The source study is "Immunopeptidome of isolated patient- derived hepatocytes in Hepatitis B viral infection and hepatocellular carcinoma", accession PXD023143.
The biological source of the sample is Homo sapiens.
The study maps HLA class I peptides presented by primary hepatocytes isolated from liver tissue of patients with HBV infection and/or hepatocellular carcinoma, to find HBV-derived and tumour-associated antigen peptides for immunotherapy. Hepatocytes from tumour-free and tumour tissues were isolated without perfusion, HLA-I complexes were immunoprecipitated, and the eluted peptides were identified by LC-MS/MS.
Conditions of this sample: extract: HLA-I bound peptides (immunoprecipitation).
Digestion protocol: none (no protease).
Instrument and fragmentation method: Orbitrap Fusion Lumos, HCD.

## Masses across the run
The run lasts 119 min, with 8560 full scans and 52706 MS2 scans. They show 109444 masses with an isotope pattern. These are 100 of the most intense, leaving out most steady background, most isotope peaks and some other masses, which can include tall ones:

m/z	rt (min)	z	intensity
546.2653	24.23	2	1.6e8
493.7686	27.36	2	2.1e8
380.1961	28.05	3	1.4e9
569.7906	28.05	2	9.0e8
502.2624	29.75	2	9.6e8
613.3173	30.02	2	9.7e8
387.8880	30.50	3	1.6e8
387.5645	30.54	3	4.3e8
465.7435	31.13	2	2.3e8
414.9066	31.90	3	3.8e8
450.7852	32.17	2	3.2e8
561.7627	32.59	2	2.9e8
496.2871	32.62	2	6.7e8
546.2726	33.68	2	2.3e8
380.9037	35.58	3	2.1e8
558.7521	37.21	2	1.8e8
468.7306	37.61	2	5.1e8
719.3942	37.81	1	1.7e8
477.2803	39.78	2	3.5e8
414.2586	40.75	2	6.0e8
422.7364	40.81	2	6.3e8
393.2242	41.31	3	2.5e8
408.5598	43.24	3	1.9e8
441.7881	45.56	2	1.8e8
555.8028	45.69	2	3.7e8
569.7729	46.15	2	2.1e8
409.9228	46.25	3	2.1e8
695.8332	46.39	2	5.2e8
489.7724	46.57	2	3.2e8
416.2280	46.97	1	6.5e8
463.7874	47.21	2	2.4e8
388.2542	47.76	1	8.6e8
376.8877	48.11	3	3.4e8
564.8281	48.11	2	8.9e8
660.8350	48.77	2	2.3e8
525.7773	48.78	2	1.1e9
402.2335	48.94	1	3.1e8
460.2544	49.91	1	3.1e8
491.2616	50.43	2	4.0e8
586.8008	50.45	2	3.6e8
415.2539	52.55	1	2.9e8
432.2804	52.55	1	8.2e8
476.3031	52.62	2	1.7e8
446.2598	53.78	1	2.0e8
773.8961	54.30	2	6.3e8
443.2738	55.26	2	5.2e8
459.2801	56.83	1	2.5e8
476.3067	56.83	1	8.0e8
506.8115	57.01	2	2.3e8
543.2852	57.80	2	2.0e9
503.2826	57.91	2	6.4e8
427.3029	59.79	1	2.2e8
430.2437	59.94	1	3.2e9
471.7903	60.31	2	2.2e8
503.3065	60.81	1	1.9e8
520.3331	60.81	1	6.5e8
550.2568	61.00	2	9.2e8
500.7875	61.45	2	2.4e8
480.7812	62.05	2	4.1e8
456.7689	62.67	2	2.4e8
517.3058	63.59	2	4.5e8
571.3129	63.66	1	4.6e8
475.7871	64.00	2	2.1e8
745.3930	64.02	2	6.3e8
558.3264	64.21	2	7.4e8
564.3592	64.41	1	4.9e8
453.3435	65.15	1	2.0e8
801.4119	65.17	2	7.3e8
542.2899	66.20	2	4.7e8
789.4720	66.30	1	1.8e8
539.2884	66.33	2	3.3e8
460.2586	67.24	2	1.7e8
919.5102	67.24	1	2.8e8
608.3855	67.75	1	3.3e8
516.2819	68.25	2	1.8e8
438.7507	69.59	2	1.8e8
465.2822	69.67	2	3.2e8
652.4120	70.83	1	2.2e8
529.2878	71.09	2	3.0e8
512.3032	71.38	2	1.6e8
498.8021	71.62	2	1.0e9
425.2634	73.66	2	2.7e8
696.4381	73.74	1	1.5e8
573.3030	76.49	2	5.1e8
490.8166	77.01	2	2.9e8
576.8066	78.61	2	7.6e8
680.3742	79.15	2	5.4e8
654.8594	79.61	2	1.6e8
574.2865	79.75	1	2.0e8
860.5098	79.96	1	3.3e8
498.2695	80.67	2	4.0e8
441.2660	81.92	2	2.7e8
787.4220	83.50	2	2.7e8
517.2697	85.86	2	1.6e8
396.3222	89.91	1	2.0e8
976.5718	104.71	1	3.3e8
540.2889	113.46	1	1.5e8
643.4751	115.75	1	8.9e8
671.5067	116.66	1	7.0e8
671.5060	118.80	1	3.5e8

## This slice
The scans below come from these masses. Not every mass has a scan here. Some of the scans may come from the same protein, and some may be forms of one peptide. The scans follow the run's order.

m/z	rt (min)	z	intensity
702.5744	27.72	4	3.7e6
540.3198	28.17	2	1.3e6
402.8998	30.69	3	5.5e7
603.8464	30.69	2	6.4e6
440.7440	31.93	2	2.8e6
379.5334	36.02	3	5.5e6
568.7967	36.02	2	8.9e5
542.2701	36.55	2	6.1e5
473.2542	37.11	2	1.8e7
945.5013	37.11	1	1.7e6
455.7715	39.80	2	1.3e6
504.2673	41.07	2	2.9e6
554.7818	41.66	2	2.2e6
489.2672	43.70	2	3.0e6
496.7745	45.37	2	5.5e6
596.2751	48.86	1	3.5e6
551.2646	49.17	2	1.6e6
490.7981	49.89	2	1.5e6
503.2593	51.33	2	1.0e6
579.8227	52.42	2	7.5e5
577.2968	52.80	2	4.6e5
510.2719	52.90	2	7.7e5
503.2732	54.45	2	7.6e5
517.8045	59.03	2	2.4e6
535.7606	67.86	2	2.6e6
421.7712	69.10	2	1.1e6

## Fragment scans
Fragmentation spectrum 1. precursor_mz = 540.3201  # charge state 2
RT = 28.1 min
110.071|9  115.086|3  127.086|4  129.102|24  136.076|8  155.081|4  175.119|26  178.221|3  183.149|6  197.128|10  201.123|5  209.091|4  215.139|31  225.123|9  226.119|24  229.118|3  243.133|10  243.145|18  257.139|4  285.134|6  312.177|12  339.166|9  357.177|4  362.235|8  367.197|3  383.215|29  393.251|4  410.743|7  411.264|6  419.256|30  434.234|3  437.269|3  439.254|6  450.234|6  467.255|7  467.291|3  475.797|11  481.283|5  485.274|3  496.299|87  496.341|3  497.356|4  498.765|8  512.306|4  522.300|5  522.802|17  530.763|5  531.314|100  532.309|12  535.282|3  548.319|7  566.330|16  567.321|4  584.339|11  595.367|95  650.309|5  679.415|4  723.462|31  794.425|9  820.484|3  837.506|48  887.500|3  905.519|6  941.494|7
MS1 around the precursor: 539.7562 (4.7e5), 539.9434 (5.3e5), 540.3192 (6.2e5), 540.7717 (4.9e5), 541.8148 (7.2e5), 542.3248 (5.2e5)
Proposed peptides:
1. ELNKVLAHR [0.99]
Source protein: Sestrin-1 (SESN1, Q9Y6P5)
Assignments: 531.31 -> precursor-18^2; 595.37 -> y_5; 496.30 -> y_4; 837.51 -> y_7; 215.14 -> a_2; 723.46 -> y_6; 419.26 -> y_7^2; 383.22 -> y_3; 175.12 -> y_1; 243.15 -> int NK; 566.33 -> b_5-18; 312.18 -> y_2; 475.80 -> y_8^2; 584.34 -> b_5; 243.13 -> b_2; 110.07 -> imm(H); 225.12 -> b_2-18; 339.17 -> b_3-18; 362.24 -> y_6^2; 410.74 -> y_7-17^2; 905.52 -> b_8; 357.18 -> b_3; 679.42 -> b_6-18; 820.48 -> y_7-17; 485.27 -> b_4

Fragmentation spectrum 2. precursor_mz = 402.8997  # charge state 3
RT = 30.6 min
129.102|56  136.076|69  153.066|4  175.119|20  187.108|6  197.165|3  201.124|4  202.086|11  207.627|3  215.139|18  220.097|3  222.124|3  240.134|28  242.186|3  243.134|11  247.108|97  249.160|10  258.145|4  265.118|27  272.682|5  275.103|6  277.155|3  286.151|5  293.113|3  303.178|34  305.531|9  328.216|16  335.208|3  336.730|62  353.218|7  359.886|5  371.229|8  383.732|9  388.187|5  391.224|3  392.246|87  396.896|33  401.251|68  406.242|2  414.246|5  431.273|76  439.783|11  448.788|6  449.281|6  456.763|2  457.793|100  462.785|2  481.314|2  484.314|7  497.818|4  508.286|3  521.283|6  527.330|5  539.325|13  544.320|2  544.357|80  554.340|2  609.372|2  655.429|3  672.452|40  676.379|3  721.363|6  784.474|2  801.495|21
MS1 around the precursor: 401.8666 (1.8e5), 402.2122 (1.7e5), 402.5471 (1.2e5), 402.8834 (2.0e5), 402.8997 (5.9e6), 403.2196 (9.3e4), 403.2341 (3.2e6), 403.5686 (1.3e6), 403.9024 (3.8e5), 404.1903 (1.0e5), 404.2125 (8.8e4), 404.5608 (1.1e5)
Proposed peptides:
1. EYLEKIKQR [0.99]
Source protein: Histone deacetylase 1 (HDAC1, Q13547)
Assignments: 457.79 -> y_7^2; 392.25 -> y_6-18^2; 544.36 -> y_4; 431.27 -> y_3; 136.08 -> imm(Y); 401.25 -> y_6^2; 336.73 -> y_5^2; 672.45 -> y_5; 303.18 -> y_2; 396.90 -> precursor-18^3; 240.13 -> int EK-18; 265.12 -> a_2; 801.50 -> y_6; 175.12 -> y_1; 215.14 -> int LE-28; 328.22 -> y_5-17^2; 539.33 -> y_8^2; 243.13 -> int LE; 249.16 -> int YL-28; 305.53 -> y_7^3; 371.23 -> int LEK; 484.31 -> int LEKI; 353.22 -> int LEK-18; 275.10 -> b_2-18; 448.79 -> y_7-18^2; 449.28 -> y_7-17^2; 527.33 -> y_4-17; 359.89 -> y_8^3; 414.25 -> y_3-17; 286.15 -> y_2-17; 388.19 -> b_3-18; 272.68 -> y_4^2; 258.15 -> int EK; 207.63 -> y_3-17^2; 242.19 -> int KI; 277.16 -> int YL; 655.43 -> y_5-17; 293.11 -> b_2; 784.47 -> y_6-17

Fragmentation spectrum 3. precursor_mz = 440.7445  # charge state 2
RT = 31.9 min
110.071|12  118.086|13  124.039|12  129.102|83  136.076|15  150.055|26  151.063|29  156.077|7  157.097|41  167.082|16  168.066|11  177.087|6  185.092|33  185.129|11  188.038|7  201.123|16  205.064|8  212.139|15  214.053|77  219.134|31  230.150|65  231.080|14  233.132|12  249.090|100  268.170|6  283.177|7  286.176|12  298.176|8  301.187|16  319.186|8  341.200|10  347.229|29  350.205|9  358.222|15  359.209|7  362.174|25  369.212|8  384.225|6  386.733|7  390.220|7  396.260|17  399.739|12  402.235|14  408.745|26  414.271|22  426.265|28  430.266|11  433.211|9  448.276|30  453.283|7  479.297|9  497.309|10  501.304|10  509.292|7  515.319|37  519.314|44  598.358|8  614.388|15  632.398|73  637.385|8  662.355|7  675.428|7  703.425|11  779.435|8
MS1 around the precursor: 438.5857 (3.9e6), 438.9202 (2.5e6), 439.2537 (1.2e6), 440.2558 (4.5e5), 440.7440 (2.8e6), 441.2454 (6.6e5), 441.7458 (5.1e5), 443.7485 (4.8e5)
Proposed peptides:
1. TM[+15.9949]LATKTV [0.99]
Source protein: Nuclear pore complex protein Nup214 (NUP214, P35658)
Assignments: 249.09 -> b_2; 632.40 -> y_6; 519.31 -> y_5; 185.09 -> b_2-64; 219.13 -> y_2; 448.28 -> y_4; 347.23 -> y_3; 408.75 -> precursor-64^2; 362.17 -> b_3; 414.27 -> int LATK; 301.19 -> int ATK; 201.12 -> y_2-18; 358.22 -> y_7-64^2; 614.39 -> y_6-18; 402.24 -> int ATKT; 231.08 -> b_2-18; 118.09 -> y_1; 286.18 -> int LAT; 430.27 -> y_4-18; 501.30 -> y_5-18; 433.21 -> b_4; 779.44 -> y_7; 369.21 -> b_4-64; 298.18 -> b_3-64; 598.36 -> b_6-64; 390.22 -> y_7^2; 283.18 -> int ATK-18; 662.36 -> b_6

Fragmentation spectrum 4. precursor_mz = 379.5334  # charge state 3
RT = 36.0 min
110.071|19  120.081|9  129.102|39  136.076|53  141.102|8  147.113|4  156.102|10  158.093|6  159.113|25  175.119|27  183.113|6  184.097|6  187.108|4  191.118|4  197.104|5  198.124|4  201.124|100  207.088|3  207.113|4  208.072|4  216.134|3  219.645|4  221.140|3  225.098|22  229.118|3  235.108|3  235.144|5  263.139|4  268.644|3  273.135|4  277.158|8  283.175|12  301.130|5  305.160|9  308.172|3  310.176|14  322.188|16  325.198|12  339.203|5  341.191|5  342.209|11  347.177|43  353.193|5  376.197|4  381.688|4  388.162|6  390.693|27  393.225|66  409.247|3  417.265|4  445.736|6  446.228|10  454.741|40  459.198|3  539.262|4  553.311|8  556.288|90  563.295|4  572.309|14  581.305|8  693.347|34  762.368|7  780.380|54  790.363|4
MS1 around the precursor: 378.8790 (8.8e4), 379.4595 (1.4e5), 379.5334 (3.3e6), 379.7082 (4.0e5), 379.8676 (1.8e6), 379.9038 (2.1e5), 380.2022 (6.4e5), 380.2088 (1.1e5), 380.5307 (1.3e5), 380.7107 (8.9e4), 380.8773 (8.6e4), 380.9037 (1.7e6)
Proposed peptides:
1. DIKSHYAFR [0.99]
Source protein: Calcium and integrin-binding protein 1 (CIB1, Q99828)
Assignments: 201.12 -> a_2; 556.29 -> y_4; 393.23 -> y_3; 780.38 -> y_6; 136.08 -> imm(Y); 347.18 -> y_5^2; 454.74 -> y_7^2; 693.35 -> y_5; 175.12 -> y_1; 390.69 -> y_6^2; 225.10 -> int SH; 110.07 -> imm(H); 322.19 -> y_2; 446.23 -> y_7-17^2; 305.16 -> y_2-17; 120.08 -> imm(F); 553.31 -> a_5; 581.31 -> b_5; 762.37 -> y_6-18; 158.09 -> y_1-17; 445.74 -> y_7-18^2; 388.16 -> int SHY; 301.13 -> int HY; 341.19 -> y_8^3; 339.20 -> b_3-18; 197.10 -> int SH-28; 353.19 -> int KSH; 539.26 -> y_4-17; 207.11 -> int YA-28; 198.12 -> int KS-18; 273.14 -> int HY-28; 376.20 -> y_3-17; 381.69 -> y_6-18^2; 563.30 -> b_5-18; 216.13 -> int KS; 235.11 -> int YA; 229.12 -> b_2; 459.20 -> int SHYA; 207.09 -> int SH-18

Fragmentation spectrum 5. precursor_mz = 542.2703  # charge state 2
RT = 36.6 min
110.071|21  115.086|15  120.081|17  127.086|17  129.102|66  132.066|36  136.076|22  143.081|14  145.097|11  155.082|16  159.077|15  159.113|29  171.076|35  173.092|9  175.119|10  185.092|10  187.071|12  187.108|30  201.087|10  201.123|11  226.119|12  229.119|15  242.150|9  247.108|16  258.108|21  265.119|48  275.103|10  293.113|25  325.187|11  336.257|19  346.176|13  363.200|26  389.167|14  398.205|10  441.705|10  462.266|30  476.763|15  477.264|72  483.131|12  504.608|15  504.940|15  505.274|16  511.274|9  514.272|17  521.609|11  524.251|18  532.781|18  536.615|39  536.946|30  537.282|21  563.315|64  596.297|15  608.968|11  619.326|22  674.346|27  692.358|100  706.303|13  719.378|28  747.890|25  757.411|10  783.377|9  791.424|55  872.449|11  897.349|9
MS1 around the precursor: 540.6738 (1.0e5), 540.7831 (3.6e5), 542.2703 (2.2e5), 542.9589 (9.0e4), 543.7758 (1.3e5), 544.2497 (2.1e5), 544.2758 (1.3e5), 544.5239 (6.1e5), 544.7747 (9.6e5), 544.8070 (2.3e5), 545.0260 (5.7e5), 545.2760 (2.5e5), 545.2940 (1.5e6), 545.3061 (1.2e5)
Proposed peptides:
1. EYVETVTSR [0.99]
Source protein: BAR/IMD domain-containing adapter protein 2-like 1 (BAIAP2L1, Q9UHR4)
Assignments: 692.36 -> y_6; 563.32 -> y_5; 791.42 -> y_7; 265.12 -> a_2; 462.27 -> y_4; 674.35 -> y_6-18; 363.20 -> y_3; 293.11 -> b_2; 136.08 -> imm(Y); 346.18 -> y_3-17; 175.12 -> y_1; 275.10 -> b_2-18

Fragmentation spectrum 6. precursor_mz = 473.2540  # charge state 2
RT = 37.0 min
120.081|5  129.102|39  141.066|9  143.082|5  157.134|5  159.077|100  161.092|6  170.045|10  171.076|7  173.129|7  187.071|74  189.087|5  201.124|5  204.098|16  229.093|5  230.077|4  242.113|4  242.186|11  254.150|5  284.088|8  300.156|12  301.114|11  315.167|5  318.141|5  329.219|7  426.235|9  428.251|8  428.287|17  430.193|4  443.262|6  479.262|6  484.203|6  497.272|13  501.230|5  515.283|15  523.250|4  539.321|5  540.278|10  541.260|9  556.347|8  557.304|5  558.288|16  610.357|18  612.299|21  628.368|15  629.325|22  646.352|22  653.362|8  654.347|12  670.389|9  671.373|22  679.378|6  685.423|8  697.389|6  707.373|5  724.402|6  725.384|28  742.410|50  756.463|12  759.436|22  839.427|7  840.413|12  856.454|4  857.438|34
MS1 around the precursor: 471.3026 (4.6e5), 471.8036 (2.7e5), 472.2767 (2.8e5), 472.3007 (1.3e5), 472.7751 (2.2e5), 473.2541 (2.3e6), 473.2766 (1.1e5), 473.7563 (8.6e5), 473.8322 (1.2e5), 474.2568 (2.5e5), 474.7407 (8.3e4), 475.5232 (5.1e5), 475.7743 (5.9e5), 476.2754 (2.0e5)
Proposed peptides:
1. DALKSINNA [0.99]
Source protein: Small ribosomal subunit protein uS8 (RPS15A, P62244)
Assignments: 159.08 -> a_2; 187.07 -> b_2; 742.41 -> b_7; 725.38 -> b_7-17; 759.44 -> y_7; 629.33 -> y_6-17; 646.35 -> y_6; 610.36 -> b_6-18; 204.10 -> y_2; 628.37 -> b_6; 515.28 -> b_5; 497.27 -> b_5-18; 300.16 -> b_3; 242.19 -> int LK; 301.11 -> y_3-17; 428.25 -> b_4; 839.43 -> b_8-17; 329.22 -> int LKS; 173.13 -> int SI-28; 443.26 -> int KSIN; 724.40 -> b_7-18; 201.12 -> int SI; 229.09 -> int NN; 501.23 -> y_5-17; 318.14 -> y_3; 315.17 -> y_6-17^2; 856.45 -> b_8

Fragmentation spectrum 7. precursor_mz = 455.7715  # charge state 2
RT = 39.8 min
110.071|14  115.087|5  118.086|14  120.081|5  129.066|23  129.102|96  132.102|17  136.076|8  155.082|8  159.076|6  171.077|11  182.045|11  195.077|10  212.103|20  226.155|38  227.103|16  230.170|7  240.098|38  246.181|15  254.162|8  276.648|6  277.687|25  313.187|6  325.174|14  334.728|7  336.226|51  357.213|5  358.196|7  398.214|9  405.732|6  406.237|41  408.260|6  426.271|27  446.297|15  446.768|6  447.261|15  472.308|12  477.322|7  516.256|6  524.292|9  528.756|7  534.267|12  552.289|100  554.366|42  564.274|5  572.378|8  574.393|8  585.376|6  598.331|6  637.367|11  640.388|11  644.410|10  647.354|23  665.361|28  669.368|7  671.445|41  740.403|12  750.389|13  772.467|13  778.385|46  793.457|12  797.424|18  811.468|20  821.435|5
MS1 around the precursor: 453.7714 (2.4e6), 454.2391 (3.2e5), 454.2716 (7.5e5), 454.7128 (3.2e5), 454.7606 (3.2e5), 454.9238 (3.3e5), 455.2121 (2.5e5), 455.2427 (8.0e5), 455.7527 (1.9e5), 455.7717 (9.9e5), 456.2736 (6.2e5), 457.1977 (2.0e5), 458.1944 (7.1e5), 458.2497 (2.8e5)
Proposed peptides:
1. [-17.0265]-QQPKSLKV [0.99]
Source protein: Serine/threonine-protein kinase TAO2 (TAOK2, Q9UL54)
Assignments: 336.23 -> y_6^2; 554.37 -> int PKSLK; 671.45 -> y_6; 240.10 -> b_2; 665.36 -> b_6; 426.27 -> int PKSL; 647.35 -> b_6-18; 212.10 -> a_2; 246.18 -> y_2; 447.26 -> precursor-17^2; 446.30 -> y_4; 118.09 -> y_1; 793.46 -> b_7; 534.27 -> b_5-18; 637.37 -> a_6; 574.39 -> y_5; 446.77 -> precursor-18^2; 313.19 -> int PKS

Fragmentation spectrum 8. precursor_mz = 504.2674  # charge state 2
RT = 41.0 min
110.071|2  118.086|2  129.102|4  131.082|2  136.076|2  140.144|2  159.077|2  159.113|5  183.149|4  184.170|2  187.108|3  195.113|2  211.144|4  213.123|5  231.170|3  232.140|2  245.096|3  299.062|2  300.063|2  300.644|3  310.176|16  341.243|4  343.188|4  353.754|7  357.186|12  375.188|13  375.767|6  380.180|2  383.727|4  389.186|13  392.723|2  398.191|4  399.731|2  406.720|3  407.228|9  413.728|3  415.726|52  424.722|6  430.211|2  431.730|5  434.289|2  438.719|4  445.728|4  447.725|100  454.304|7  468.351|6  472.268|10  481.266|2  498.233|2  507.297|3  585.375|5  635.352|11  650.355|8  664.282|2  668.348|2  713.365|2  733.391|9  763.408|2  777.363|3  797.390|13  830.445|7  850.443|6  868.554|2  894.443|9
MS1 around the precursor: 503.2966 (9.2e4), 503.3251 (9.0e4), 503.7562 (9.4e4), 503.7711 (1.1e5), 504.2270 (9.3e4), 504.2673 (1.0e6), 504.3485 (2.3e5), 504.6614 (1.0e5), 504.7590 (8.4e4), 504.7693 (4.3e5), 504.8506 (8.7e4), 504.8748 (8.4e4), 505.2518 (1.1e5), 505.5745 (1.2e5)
Proposed peptides: no reliable match

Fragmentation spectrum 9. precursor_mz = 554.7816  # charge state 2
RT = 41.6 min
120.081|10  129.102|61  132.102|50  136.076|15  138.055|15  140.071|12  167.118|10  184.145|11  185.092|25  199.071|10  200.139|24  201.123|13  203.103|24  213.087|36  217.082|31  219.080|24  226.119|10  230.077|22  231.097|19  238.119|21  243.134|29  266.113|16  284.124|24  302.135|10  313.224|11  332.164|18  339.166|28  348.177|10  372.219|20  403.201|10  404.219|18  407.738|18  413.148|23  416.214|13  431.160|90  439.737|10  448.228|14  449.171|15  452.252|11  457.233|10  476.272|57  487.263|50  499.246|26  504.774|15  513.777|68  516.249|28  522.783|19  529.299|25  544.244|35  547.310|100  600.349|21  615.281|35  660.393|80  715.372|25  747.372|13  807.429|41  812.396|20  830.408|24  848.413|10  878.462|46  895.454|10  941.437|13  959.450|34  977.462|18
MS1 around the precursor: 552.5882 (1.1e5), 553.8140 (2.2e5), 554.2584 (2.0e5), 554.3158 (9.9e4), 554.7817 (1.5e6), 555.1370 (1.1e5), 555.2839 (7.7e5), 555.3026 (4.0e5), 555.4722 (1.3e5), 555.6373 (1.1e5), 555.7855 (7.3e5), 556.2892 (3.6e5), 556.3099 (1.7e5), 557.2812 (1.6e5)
Proposed peptides:
1. ETAM[+15.9949]IAKSEL [0.99]
Source protein: Striatin (STRN, O43815)
Assignments: 547.31 -> y_5; 431.16 -> b_4-18; 660.39 -> y_6; 476.27 -> y_4; 132.10 -> y_1; 878.46 -> y_8; 807.43 -> y_7; 213.09 -> b_2-18; 544.24 -> b_5-18; 615.28 -> b_6-18; 959.45 -> b_9-18; 217.08 -> int SE; 243.13 -> y_2-18; 529.30 -> y_5-18; 219.08 -> int AM[+15.9949]; 200.14 -> int AK; 284.12 -> b_3-18; 203.10 -> a_2; 830.41 -> b_8-18; 372.22 -> y_7-64^2; 231.10 -> b_2; 522.78 -> precursor-64^2; 332.16 -> int AM[+15.9949]I; 404.22 -> y_7^2; 407.74 -> y_8-64^2; 977.46 -> b_9; 449.17 -> b_4; 416.21 -> int AKSE; 313.22 -> int IAK; 848.41 -> b_8; 302.14 -> b_3; 348.18 -> y_3; 439.74 -> y_8^2; 403.20 -> int AM[+15.9949]IA; 199.07 -> int SE-18

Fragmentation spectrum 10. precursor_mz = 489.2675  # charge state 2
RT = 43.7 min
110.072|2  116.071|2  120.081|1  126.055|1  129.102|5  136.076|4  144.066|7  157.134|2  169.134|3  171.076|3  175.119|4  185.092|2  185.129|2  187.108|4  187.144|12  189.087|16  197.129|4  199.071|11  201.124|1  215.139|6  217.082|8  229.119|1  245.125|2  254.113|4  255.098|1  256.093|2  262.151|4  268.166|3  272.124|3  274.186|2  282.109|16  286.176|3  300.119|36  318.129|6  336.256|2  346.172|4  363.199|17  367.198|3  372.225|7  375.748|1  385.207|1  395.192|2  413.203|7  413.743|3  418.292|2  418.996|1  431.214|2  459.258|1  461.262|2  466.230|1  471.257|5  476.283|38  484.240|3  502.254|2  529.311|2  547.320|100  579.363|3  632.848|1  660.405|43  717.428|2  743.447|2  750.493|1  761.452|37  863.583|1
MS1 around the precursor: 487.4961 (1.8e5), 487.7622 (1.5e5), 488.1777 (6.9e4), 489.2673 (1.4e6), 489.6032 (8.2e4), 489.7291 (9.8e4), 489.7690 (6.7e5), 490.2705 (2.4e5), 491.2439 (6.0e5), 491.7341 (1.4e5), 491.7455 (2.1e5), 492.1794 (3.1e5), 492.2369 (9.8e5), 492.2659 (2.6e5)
Proposed peptides:
1. DTTLAITSR [0.99]
Source protein: Mitochondrial import inner membrane translocase subunit Tim8 B (TIMM8B, Q9Y5J9)
Assignments: 547.32 -> y_5; 660.41 -> y_6; 476.28 -> y_4; 761.45 -> y_7; 300.12 -> b_3-18; 363.20 -> y_3; 189.09 -> a_2; 187.14 -> int TL-28; 199.07 -> b_2-18; 217.08 -> b_2; 413.20 -> b_4-18; 372.23 -> y_7-18^2; 318.13 -> b_3; 215.14 -> int TL; 175.12 -> y_1; 346.17 -> y_3-17; 197.13 -> int TL-18; 262.15 -> y_2; 286.18 -> int TLA; 484.24 -> b_5-18; 268.17 -> int TLA-18; 431.21 -> b_4; 185.13 -> int LA; 502.25 -> b_5; 245.13 -> y_2-17; 157.13 -> int LA-28; 529.31 -> y_5-18; 743.45 -> y_7-18; 459.26 -> y_4-17

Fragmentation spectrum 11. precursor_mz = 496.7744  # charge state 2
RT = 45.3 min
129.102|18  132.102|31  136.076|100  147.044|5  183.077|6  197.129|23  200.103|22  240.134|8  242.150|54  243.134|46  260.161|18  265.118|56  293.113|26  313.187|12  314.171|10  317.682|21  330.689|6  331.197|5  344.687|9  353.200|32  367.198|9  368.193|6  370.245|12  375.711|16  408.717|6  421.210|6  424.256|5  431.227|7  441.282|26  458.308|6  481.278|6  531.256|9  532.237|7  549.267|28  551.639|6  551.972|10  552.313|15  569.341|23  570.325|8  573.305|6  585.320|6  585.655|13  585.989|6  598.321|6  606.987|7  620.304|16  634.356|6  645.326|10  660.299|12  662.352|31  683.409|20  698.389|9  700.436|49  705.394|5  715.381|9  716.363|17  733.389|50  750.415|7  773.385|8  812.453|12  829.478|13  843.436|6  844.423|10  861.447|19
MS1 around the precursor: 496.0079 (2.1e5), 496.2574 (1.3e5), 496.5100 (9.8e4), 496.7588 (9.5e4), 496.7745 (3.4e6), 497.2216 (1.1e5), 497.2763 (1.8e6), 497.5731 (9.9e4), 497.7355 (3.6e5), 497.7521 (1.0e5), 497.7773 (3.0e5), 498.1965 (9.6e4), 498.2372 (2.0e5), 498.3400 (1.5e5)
Proposed peptides:
1. YEKQLAQI [0.99]
Source protein: Charged multivesicular body protein 4b (CHMP4B, Q9H444) (or a close relative)
Assignments: 136.08 -> imm(Y); 265.12 -> a_2; 242.15 -> y_2-18; 733.39 -> b_6; 700.44 -> y_6; 243.13 -> y_2-17; 662.35 -> b_5; 132.10 -> y_1; 549.27 -> b_4; 293.11 -> b_2; 441.28 -> int KQLA; 200.10 -> int AQ; 683.41 -> y_6-17; 861.45 -> b_7; 260.16 -> y_2; 716.36 -> b_6-17; 829.48 -> y_7; 313.19 -> y_3-18; 370.25 -> int KQL; 812.45 -> y_7-17; 314.17 -> y_3-17; 844.42 -> b_7-17; 645.33 -> b_5-17; 367.20 -> b_6^2; 531.26 -> b_4-18; 715.38 -> b_6-18; 431.23 -> b_7^2; 532.24 -> b_4-17; 634.36 -> a_5; 843.44 -> b_7-18; 421.21 -> b_3; 705.39 -> a_6; 331.20 -> y_3

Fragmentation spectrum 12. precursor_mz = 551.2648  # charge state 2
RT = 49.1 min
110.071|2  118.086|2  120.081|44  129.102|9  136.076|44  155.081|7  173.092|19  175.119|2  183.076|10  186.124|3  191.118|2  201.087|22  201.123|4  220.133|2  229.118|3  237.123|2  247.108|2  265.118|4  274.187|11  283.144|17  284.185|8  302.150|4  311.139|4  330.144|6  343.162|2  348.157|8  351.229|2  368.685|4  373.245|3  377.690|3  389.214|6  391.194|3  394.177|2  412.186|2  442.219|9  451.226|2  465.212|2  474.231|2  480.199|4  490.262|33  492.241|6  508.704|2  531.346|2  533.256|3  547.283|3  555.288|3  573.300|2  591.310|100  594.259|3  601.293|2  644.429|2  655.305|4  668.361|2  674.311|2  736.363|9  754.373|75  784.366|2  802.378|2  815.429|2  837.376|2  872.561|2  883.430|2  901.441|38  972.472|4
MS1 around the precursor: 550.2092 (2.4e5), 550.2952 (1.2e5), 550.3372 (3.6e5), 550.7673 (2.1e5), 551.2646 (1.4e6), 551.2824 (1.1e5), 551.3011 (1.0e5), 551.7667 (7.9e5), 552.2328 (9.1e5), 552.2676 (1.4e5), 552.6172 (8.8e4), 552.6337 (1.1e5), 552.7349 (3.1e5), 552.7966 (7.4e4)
Proposed peptides:
1. EAFYTTDRV [0.99]
Source protein: Histone deacetylase 1 (HDAC1, Q13547) (or a close relative)
Assignments: 591.31 -> y_5; 754.37 -> y_6; 136.08 -> imm(Y); 120.08 -> imm(F); 901.44 -> y_7; 490.26 -> y_4; 201.09 -> b_2; 173.09 -> a_2; 283.14 -> int FY-28; 274.19 -> y_2; 183.08 -> b_2-18; 736.36 -> y_6-18; 442.22 -> y_7-18^2; 348.16 -> b_3; 330.14 -> b_3-18; 389.21 -> y_3; 265.12 -> int YT; 311.14 -> int FY; 972.47 -> y_8; 368.69 -> y_6-18^2; 594.26 -> b_5-18; 377.69 -> y_6^2; 573.30 -> y_5-18; 474.23 -> int TTDR; 412.19 -> int FYT; 118.09 -> y_1; 883.43 -> y_7-18; 237.12 -> y_4-17^2; 247.11 -> int YT-18; 451.23 -> y_7^2; 394.18 -> int FYT-18

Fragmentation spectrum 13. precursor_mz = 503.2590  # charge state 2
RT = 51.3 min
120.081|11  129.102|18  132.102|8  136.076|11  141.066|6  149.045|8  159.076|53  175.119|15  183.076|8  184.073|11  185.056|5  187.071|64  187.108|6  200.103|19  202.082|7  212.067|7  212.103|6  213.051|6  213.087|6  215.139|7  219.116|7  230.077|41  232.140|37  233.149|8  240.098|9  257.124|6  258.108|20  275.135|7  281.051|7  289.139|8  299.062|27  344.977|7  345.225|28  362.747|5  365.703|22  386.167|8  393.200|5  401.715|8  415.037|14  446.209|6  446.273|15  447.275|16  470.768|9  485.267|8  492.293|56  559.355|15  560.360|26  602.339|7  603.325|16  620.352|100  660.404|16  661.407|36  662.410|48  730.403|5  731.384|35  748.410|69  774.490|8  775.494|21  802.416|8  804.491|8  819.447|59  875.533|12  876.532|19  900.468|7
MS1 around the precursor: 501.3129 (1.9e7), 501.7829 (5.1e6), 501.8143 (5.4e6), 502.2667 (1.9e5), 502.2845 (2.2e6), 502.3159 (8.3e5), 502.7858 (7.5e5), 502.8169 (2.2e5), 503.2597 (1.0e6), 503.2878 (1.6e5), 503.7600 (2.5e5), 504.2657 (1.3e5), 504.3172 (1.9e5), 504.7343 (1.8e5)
Proposed peptides:
1. DAAQQFLGR [0.99]
Source protein: Spectrin beta chain, non-erythrocytic 2 (SPTBN2, O15020)
Assignments: 620.35 -> y_5; 748.41 -> y_6; 187.07 -> b_2; 819.45 -> y_7; 492.29 -> y_4; 159.08 -> a_2; 232.14 -> y_2; 731.38 -> y_6-17; 345.23 -> y_3; 258.11 -> b_3; 200.10 -> int AQ; 603.33 -> y_5-17; 175.12 -> y_1; 120.08 -> imm(F); 240.10 -> b_3-18; 386.17 -> b_4; 401.72 -> y_7-17^2; 802.42 -> y_7-17; 257.12 -> int QQ

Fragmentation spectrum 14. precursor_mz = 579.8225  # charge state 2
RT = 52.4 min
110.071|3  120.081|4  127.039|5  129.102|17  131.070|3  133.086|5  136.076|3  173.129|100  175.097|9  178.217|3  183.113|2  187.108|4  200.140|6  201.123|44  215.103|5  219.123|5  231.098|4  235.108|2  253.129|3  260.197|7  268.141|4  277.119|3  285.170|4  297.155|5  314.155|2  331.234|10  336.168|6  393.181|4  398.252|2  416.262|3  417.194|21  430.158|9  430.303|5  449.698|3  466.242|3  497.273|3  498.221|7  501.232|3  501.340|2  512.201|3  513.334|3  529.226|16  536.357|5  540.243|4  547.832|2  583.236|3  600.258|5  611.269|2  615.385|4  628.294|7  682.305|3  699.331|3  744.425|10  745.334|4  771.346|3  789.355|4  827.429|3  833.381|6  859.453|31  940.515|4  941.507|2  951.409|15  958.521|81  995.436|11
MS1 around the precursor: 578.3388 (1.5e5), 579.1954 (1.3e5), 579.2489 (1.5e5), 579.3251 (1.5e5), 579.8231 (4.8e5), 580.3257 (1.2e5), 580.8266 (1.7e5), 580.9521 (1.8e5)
Proposed peptides:
1. TVVDENAVAKI [0.99]
Source protein: Alcohol dehydrogenase 1A (ADH1A, P07327) (or a close relative)
Assignments: 173.13 -> a_2; 958.52 -> y_9; 201.12 -> b_2; 859.45 -> y_8; 331.23 -> y_3; 744.43 -> y_7; 430.16 -> int DENA; 260.20 -> y_2; 200.14 -> int AK; 430.30 -> y_4; 215.10 -> int VD; 615.39 -> y_6; 187.11 -> int VD-28; 940.52 -> y_9-18; 183.11 -> b_2-18; 501.34 -> y_5

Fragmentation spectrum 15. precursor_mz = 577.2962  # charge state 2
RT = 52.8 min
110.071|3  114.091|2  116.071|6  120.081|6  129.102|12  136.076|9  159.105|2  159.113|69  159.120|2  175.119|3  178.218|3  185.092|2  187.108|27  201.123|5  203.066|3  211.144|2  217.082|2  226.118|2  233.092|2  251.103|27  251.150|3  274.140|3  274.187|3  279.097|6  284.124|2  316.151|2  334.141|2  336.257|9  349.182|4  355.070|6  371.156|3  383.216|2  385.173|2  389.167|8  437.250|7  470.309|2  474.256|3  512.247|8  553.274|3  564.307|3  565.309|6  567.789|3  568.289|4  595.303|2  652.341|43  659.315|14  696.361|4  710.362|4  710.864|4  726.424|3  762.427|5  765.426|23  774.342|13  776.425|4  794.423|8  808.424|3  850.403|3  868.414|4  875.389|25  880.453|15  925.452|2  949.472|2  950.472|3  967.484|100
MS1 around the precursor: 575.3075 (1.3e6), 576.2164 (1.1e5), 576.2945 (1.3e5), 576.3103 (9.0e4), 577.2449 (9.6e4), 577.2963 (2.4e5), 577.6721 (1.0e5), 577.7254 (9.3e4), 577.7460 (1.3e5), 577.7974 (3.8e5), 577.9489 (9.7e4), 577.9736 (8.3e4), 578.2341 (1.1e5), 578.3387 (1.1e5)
Proposed peptides:
1. SVSDISQYRV [0.99]
Source protein: Epidermal growth factor receptor kinase substrate 8 (EPS8, Q12929)
Assignments: 967.48 -> y_8; 159.11 -> a_2; 652.34 -> y_5; 187.11 -> b_2; 765.43 -> y_6; 880.45 -> y_7; 136.08 -> imm(Y); 389.17 -> b_4; 437.25 -> y_3; 565.31 -> y_4; 201.12 -> int IS; 568.29 -> precursor-18^2; 274.14 -> b_3; 274.19 -> y_2; 371.16 -> b_4-18; 203.07 -> int SD; 316.15 -> int SDI; 949.47 -> y_8-18; 383.22 -> y_6^2
Looks chimeric with: DYTDFYSSR, 2+, precursor 577.24. Ions: 175.12 -> y_1; 279.10 -> b_2; 349.18 -> y_3; 512.25 -> y_4; 659.32 -> y_5; 774.34 -> y_6; 875.39 -> y_7

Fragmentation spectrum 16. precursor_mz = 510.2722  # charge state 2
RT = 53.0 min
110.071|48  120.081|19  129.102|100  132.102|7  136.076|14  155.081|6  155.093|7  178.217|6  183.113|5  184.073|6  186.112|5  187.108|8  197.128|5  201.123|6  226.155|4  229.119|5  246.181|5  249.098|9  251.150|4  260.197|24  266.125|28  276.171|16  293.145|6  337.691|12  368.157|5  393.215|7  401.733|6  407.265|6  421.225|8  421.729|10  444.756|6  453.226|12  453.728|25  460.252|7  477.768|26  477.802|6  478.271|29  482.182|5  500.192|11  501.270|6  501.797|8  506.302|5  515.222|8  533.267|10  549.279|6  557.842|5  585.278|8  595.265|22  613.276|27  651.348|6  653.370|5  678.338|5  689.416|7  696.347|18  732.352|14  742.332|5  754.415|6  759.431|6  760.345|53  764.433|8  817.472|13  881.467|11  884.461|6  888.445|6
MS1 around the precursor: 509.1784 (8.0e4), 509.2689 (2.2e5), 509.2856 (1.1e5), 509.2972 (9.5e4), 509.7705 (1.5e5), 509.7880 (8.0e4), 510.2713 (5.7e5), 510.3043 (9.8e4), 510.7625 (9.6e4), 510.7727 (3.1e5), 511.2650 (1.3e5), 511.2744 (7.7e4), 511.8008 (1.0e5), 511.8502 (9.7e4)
Proposed peptides:
1. HQM[+15.9949]SIFKI [0.99]
Source protein: Unconventional myosin-Vb (MYO5B, Q9ULV0)
Assignments: 760.35 -> b_6; 110.07 -> imm(H); 478.27 -> precursor-64^2; 266.13 -> b_2; 613.28 -> b_5; 260.20 -> y_2; 595.27 -> b_5-18; 120.08 -> imm(F); 696.35 -> b_6-64; 732.35 -> a_6; 500.19 -> b_4; 249.10 -> b_2-17; 585.28 -> a_5; 132.10 -> y_1; 754.42 -> y_6; 407.27 -> y_3; 549.28 -> b_5-64; 501.27 -> precursor-18^2; 888.45 -> b_7; 482.18 -> b_4-18; 742.33 -> b_6-18

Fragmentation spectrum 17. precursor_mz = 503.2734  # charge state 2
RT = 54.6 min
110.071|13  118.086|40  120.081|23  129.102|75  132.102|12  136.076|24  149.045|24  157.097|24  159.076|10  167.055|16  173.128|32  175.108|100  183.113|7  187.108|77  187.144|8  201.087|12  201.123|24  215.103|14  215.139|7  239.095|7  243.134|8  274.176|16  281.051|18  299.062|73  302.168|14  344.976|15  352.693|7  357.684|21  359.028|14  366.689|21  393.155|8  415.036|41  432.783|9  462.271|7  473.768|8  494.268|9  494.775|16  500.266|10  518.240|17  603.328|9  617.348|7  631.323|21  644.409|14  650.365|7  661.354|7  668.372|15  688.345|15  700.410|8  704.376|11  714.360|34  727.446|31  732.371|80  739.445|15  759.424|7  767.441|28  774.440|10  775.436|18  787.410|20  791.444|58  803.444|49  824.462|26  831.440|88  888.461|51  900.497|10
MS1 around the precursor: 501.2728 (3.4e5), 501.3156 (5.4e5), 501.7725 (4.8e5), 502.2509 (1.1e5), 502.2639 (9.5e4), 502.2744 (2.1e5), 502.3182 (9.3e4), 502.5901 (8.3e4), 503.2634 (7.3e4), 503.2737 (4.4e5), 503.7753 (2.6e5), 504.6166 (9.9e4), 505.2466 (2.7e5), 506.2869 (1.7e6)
Proposed peptides:
1. DVM[+15.9949]RITVGV [0.99]
Source protein: Hexokinase-4 (GCK, P35557)
Assignments: 175.11 -> y_2; 831.44 -> b_7; 732.37 -> b_6; 187.11 -> a_2; 791.44 -> y_7; 888.46 -> b_8; 803.44 -> a_7; 118.09 -> y_1; 714.36 -> b_6-18; 173.13 -> int TV-28; 727.45 -> y_7-64; 767.44 -> b_7-64; 824.46 -> b_8-64; 157.10 -> y_2-18; 201.12 -> int TV; 357.68 -> b_6-18^2; 631.32 -> b_5; 366.69 -> b_6^2; 518.24 -> b_4; 274.18 -> y_3; 668.37 -> b_6-64; 215.10 -> b_2; 644.41 -> y_6; 704.38 -> a_6; 603.33 -> a_5; 494.27 -> precursor-18^2; 187.14 -> int IT-28; 183.11 -> int TV-18; 215.14 -> int IT

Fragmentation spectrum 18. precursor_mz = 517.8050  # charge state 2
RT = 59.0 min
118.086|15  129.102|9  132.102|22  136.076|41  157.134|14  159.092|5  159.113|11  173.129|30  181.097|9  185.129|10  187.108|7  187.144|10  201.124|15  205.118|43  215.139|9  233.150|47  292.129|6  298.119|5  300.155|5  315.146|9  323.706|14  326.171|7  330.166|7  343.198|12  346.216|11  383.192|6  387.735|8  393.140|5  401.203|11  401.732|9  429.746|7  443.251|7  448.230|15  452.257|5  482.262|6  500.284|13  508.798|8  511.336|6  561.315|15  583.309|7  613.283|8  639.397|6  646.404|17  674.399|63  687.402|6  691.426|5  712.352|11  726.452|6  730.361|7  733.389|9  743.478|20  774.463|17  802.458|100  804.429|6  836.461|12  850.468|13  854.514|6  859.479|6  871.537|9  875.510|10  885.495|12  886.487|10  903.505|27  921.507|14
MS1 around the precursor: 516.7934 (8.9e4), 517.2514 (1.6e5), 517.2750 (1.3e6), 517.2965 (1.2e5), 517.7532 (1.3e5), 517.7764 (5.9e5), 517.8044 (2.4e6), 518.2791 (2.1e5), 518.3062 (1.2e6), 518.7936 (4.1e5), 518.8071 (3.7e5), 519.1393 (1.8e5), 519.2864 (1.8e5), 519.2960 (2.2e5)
Proposed peptides:
1. YQRLLQTI [0.98]
Source protein: ZZ-type zinc finger-containing protein 3 (ZZZ3, Q8IYH5)
Assignments: 802.46 -> b_6; 674.40 -> b_5; 233.15 -> y_2; 136.08 -> imm(Y); 903.51 -> b_7; 132.10 -> y_1; 743.48 -> y_6; 774.46 -> a_6; 646.40 -> a_5; 561.32 -> b_4; 448.23 -> b_3; 885.50 -> b_7-18; 343.20 -> y_3-18; 875.51 -> a_7; 886.49 -> b_7-17; 871.54 -> y_7; 401.73 -> b_6^2; 215.14 -> y_2-18; 508.80 -> precursor-18^2; 443.25 -> b_7-18^2; 511.34 -> int QRLL; 726.45 -> y_6-17; 854.51 -> y_7-17; 292.13 -> b_2; 452.26 -> b_7^2

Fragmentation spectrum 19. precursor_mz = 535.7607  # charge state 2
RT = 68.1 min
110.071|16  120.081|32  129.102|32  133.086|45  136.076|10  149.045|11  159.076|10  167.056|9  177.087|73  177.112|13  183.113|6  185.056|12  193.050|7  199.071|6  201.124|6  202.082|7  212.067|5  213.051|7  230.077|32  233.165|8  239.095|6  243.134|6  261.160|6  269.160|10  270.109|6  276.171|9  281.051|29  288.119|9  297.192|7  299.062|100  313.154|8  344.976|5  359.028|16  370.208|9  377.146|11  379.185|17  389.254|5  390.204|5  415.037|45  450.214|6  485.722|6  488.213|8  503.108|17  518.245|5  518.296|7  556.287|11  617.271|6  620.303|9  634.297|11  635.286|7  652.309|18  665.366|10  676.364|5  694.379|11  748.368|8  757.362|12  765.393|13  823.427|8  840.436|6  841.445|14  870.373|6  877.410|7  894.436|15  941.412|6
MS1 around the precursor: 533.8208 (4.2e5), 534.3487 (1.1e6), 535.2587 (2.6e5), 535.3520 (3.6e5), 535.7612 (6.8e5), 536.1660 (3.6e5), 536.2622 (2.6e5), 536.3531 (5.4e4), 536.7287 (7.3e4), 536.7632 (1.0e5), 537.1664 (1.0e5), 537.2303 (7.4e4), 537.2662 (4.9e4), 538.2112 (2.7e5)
Proposed peptides:
1. DNFKFLESA [0.99]
Source protein: Striatin (STRN, O43815)
Assignments: 177.09 -> y_2; 230.08 -> b_2; 120.08 -> imm(F); 652.31 -> b_5; 894.44 -> b_7; 841.45 -> y_7; 765.39 -> b_6; 634.30 -> b_5-18; 694.38 -> y_6; 377.15 -> b_3; 159.08 -> y_2-18; 288.12 -> y_3-18; 748.37 -> b_6-17; 488.21 -> b_4-17; 518.30 -> int KFLE; 877.41 -> b_7-17; 202.08 -> a_2; 635.29 -> b_5-17; 213.05 -> b_2-17; 212.07 -> b_2-18; 676.36 -> y_6-18; 389.25 -> int KFL; 390.20 -> int FLE
Looks chimeric with: KASDAFHFF, 2+, precursor 535.26. Ions: 313.15 -> y_2; 450.21 -> y_3; 620.30 -> b_6; 757.36 -> b_7; 870.37 -> y_7; 941.41 -> y_8

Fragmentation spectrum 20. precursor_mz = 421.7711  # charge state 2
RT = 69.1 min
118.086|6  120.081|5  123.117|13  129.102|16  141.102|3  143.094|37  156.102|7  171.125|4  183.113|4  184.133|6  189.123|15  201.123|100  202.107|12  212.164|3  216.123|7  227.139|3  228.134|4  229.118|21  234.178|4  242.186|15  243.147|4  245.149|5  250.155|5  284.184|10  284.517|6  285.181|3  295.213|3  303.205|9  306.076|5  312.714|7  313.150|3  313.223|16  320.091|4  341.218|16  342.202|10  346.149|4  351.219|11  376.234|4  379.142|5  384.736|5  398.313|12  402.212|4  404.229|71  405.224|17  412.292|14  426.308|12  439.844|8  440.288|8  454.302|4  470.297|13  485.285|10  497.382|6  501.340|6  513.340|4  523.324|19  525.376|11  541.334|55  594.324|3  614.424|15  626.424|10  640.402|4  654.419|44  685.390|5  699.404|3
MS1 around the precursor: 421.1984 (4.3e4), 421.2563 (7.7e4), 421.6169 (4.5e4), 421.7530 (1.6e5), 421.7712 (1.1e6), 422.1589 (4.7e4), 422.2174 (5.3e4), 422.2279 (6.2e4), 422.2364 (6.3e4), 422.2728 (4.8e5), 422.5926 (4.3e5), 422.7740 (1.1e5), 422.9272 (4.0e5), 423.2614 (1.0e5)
Proposed peptides:
1. DILKALGI [0.55]
2. DILKAIVA [0.25]
The evidence is split between these peptides.
Assignments under the best match: 201.12 -> a_2; 541.33 -> b_5; 654.42 -> b_6; 229.12 -> b_2; 523.32 -> b_5-18; 313.22 -> int LKA; 614.42 -> y_6; 189.12 -> y_2; 470.30 -> b_4; 426.31 -> int ILKA; 626.42 -> a_6; 342.20 -> b_3; 501.34 -> y_5; 513.34 -> a_5; 227.14 -> b_4-17^2

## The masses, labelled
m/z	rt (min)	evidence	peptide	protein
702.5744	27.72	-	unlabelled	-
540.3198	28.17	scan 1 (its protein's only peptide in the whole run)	ELNKVLAHR	SESN1 (rests on one peptide)
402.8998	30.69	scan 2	EYLEKIKQR	HDAC1
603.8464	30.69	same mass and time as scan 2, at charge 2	EYLEKIKQR	HDAC1
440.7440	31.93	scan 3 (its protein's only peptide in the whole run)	TM[+15.9949]LATKTV	NUP214 (rests on one peptide)
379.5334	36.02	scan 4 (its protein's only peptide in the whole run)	DIKSHYAFR	CIB1 (rests on one peptide)
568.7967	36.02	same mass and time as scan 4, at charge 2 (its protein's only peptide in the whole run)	DIKSHYAFR	CIB1 (rests on one peptide)
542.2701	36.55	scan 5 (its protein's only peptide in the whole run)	EYVETVTSR	BAIAP2L1 (rests on one peptide)
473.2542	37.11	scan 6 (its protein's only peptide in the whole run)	DALKSINNA	RPS15A (rests on one peptide)
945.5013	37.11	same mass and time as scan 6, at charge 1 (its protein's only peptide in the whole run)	DALKSINNA	RPS15A (rests on one peptide)
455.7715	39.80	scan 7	[-17.0265]-QQPKSLKV	TAOK2
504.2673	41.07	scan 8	unlabelled	-
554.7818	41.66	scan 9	ETAM[+15.9949]IAKSEL	STRN
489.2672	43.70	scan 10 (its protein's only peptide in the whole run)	DTTLAITSR	TIMM8B (rests on one peptide)
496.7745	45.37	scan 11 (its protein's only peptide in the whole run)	YEKQLAQI	CHMP4B (or a close relative) (rests on one peptide)
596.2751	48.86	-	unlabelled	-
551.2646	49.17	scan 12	EAFYTTDRV	HDAC1 (or a close relative)
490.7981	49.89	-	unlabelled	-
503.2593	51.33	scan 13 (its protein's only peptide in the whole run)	DAAQQFLGR	SPTBN2 (rests on one peptide)
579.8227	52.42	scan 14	TVVDENAVAKI	ADH1A (or a close relative)
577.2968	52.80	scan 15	SVSDISQYRV	EPS8
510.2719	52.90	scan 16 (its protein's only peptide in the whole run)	HQM[+15.9949]SIFKI	MYO5B (rests on one peptide)
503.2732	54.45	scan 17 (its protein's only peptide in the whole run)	DVM[+15.9949]RITVGV	GCK (rests on one peptide)
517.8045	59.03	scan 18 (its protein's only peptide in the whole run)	YQRLLQTI	ZZZ3 (rests on one peptide)
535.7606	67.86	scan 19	DNFKFLESA	STRN
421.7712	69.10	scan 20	DILKALGI (uncertain)	-

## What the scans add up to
- Scans 2 and 12: 2 peptides of Histone deacetylase 1 (HDAC1, Q13547). These scans cover residues 185-193 and 357-365 of its 482 residues. 1 of the peptides could also come from a close relative.
- Scans 9 and 19: 2 peptides of Striatin (STRN, O43815). These scans cover residues 215-224 and 232-240 of its 780 residues.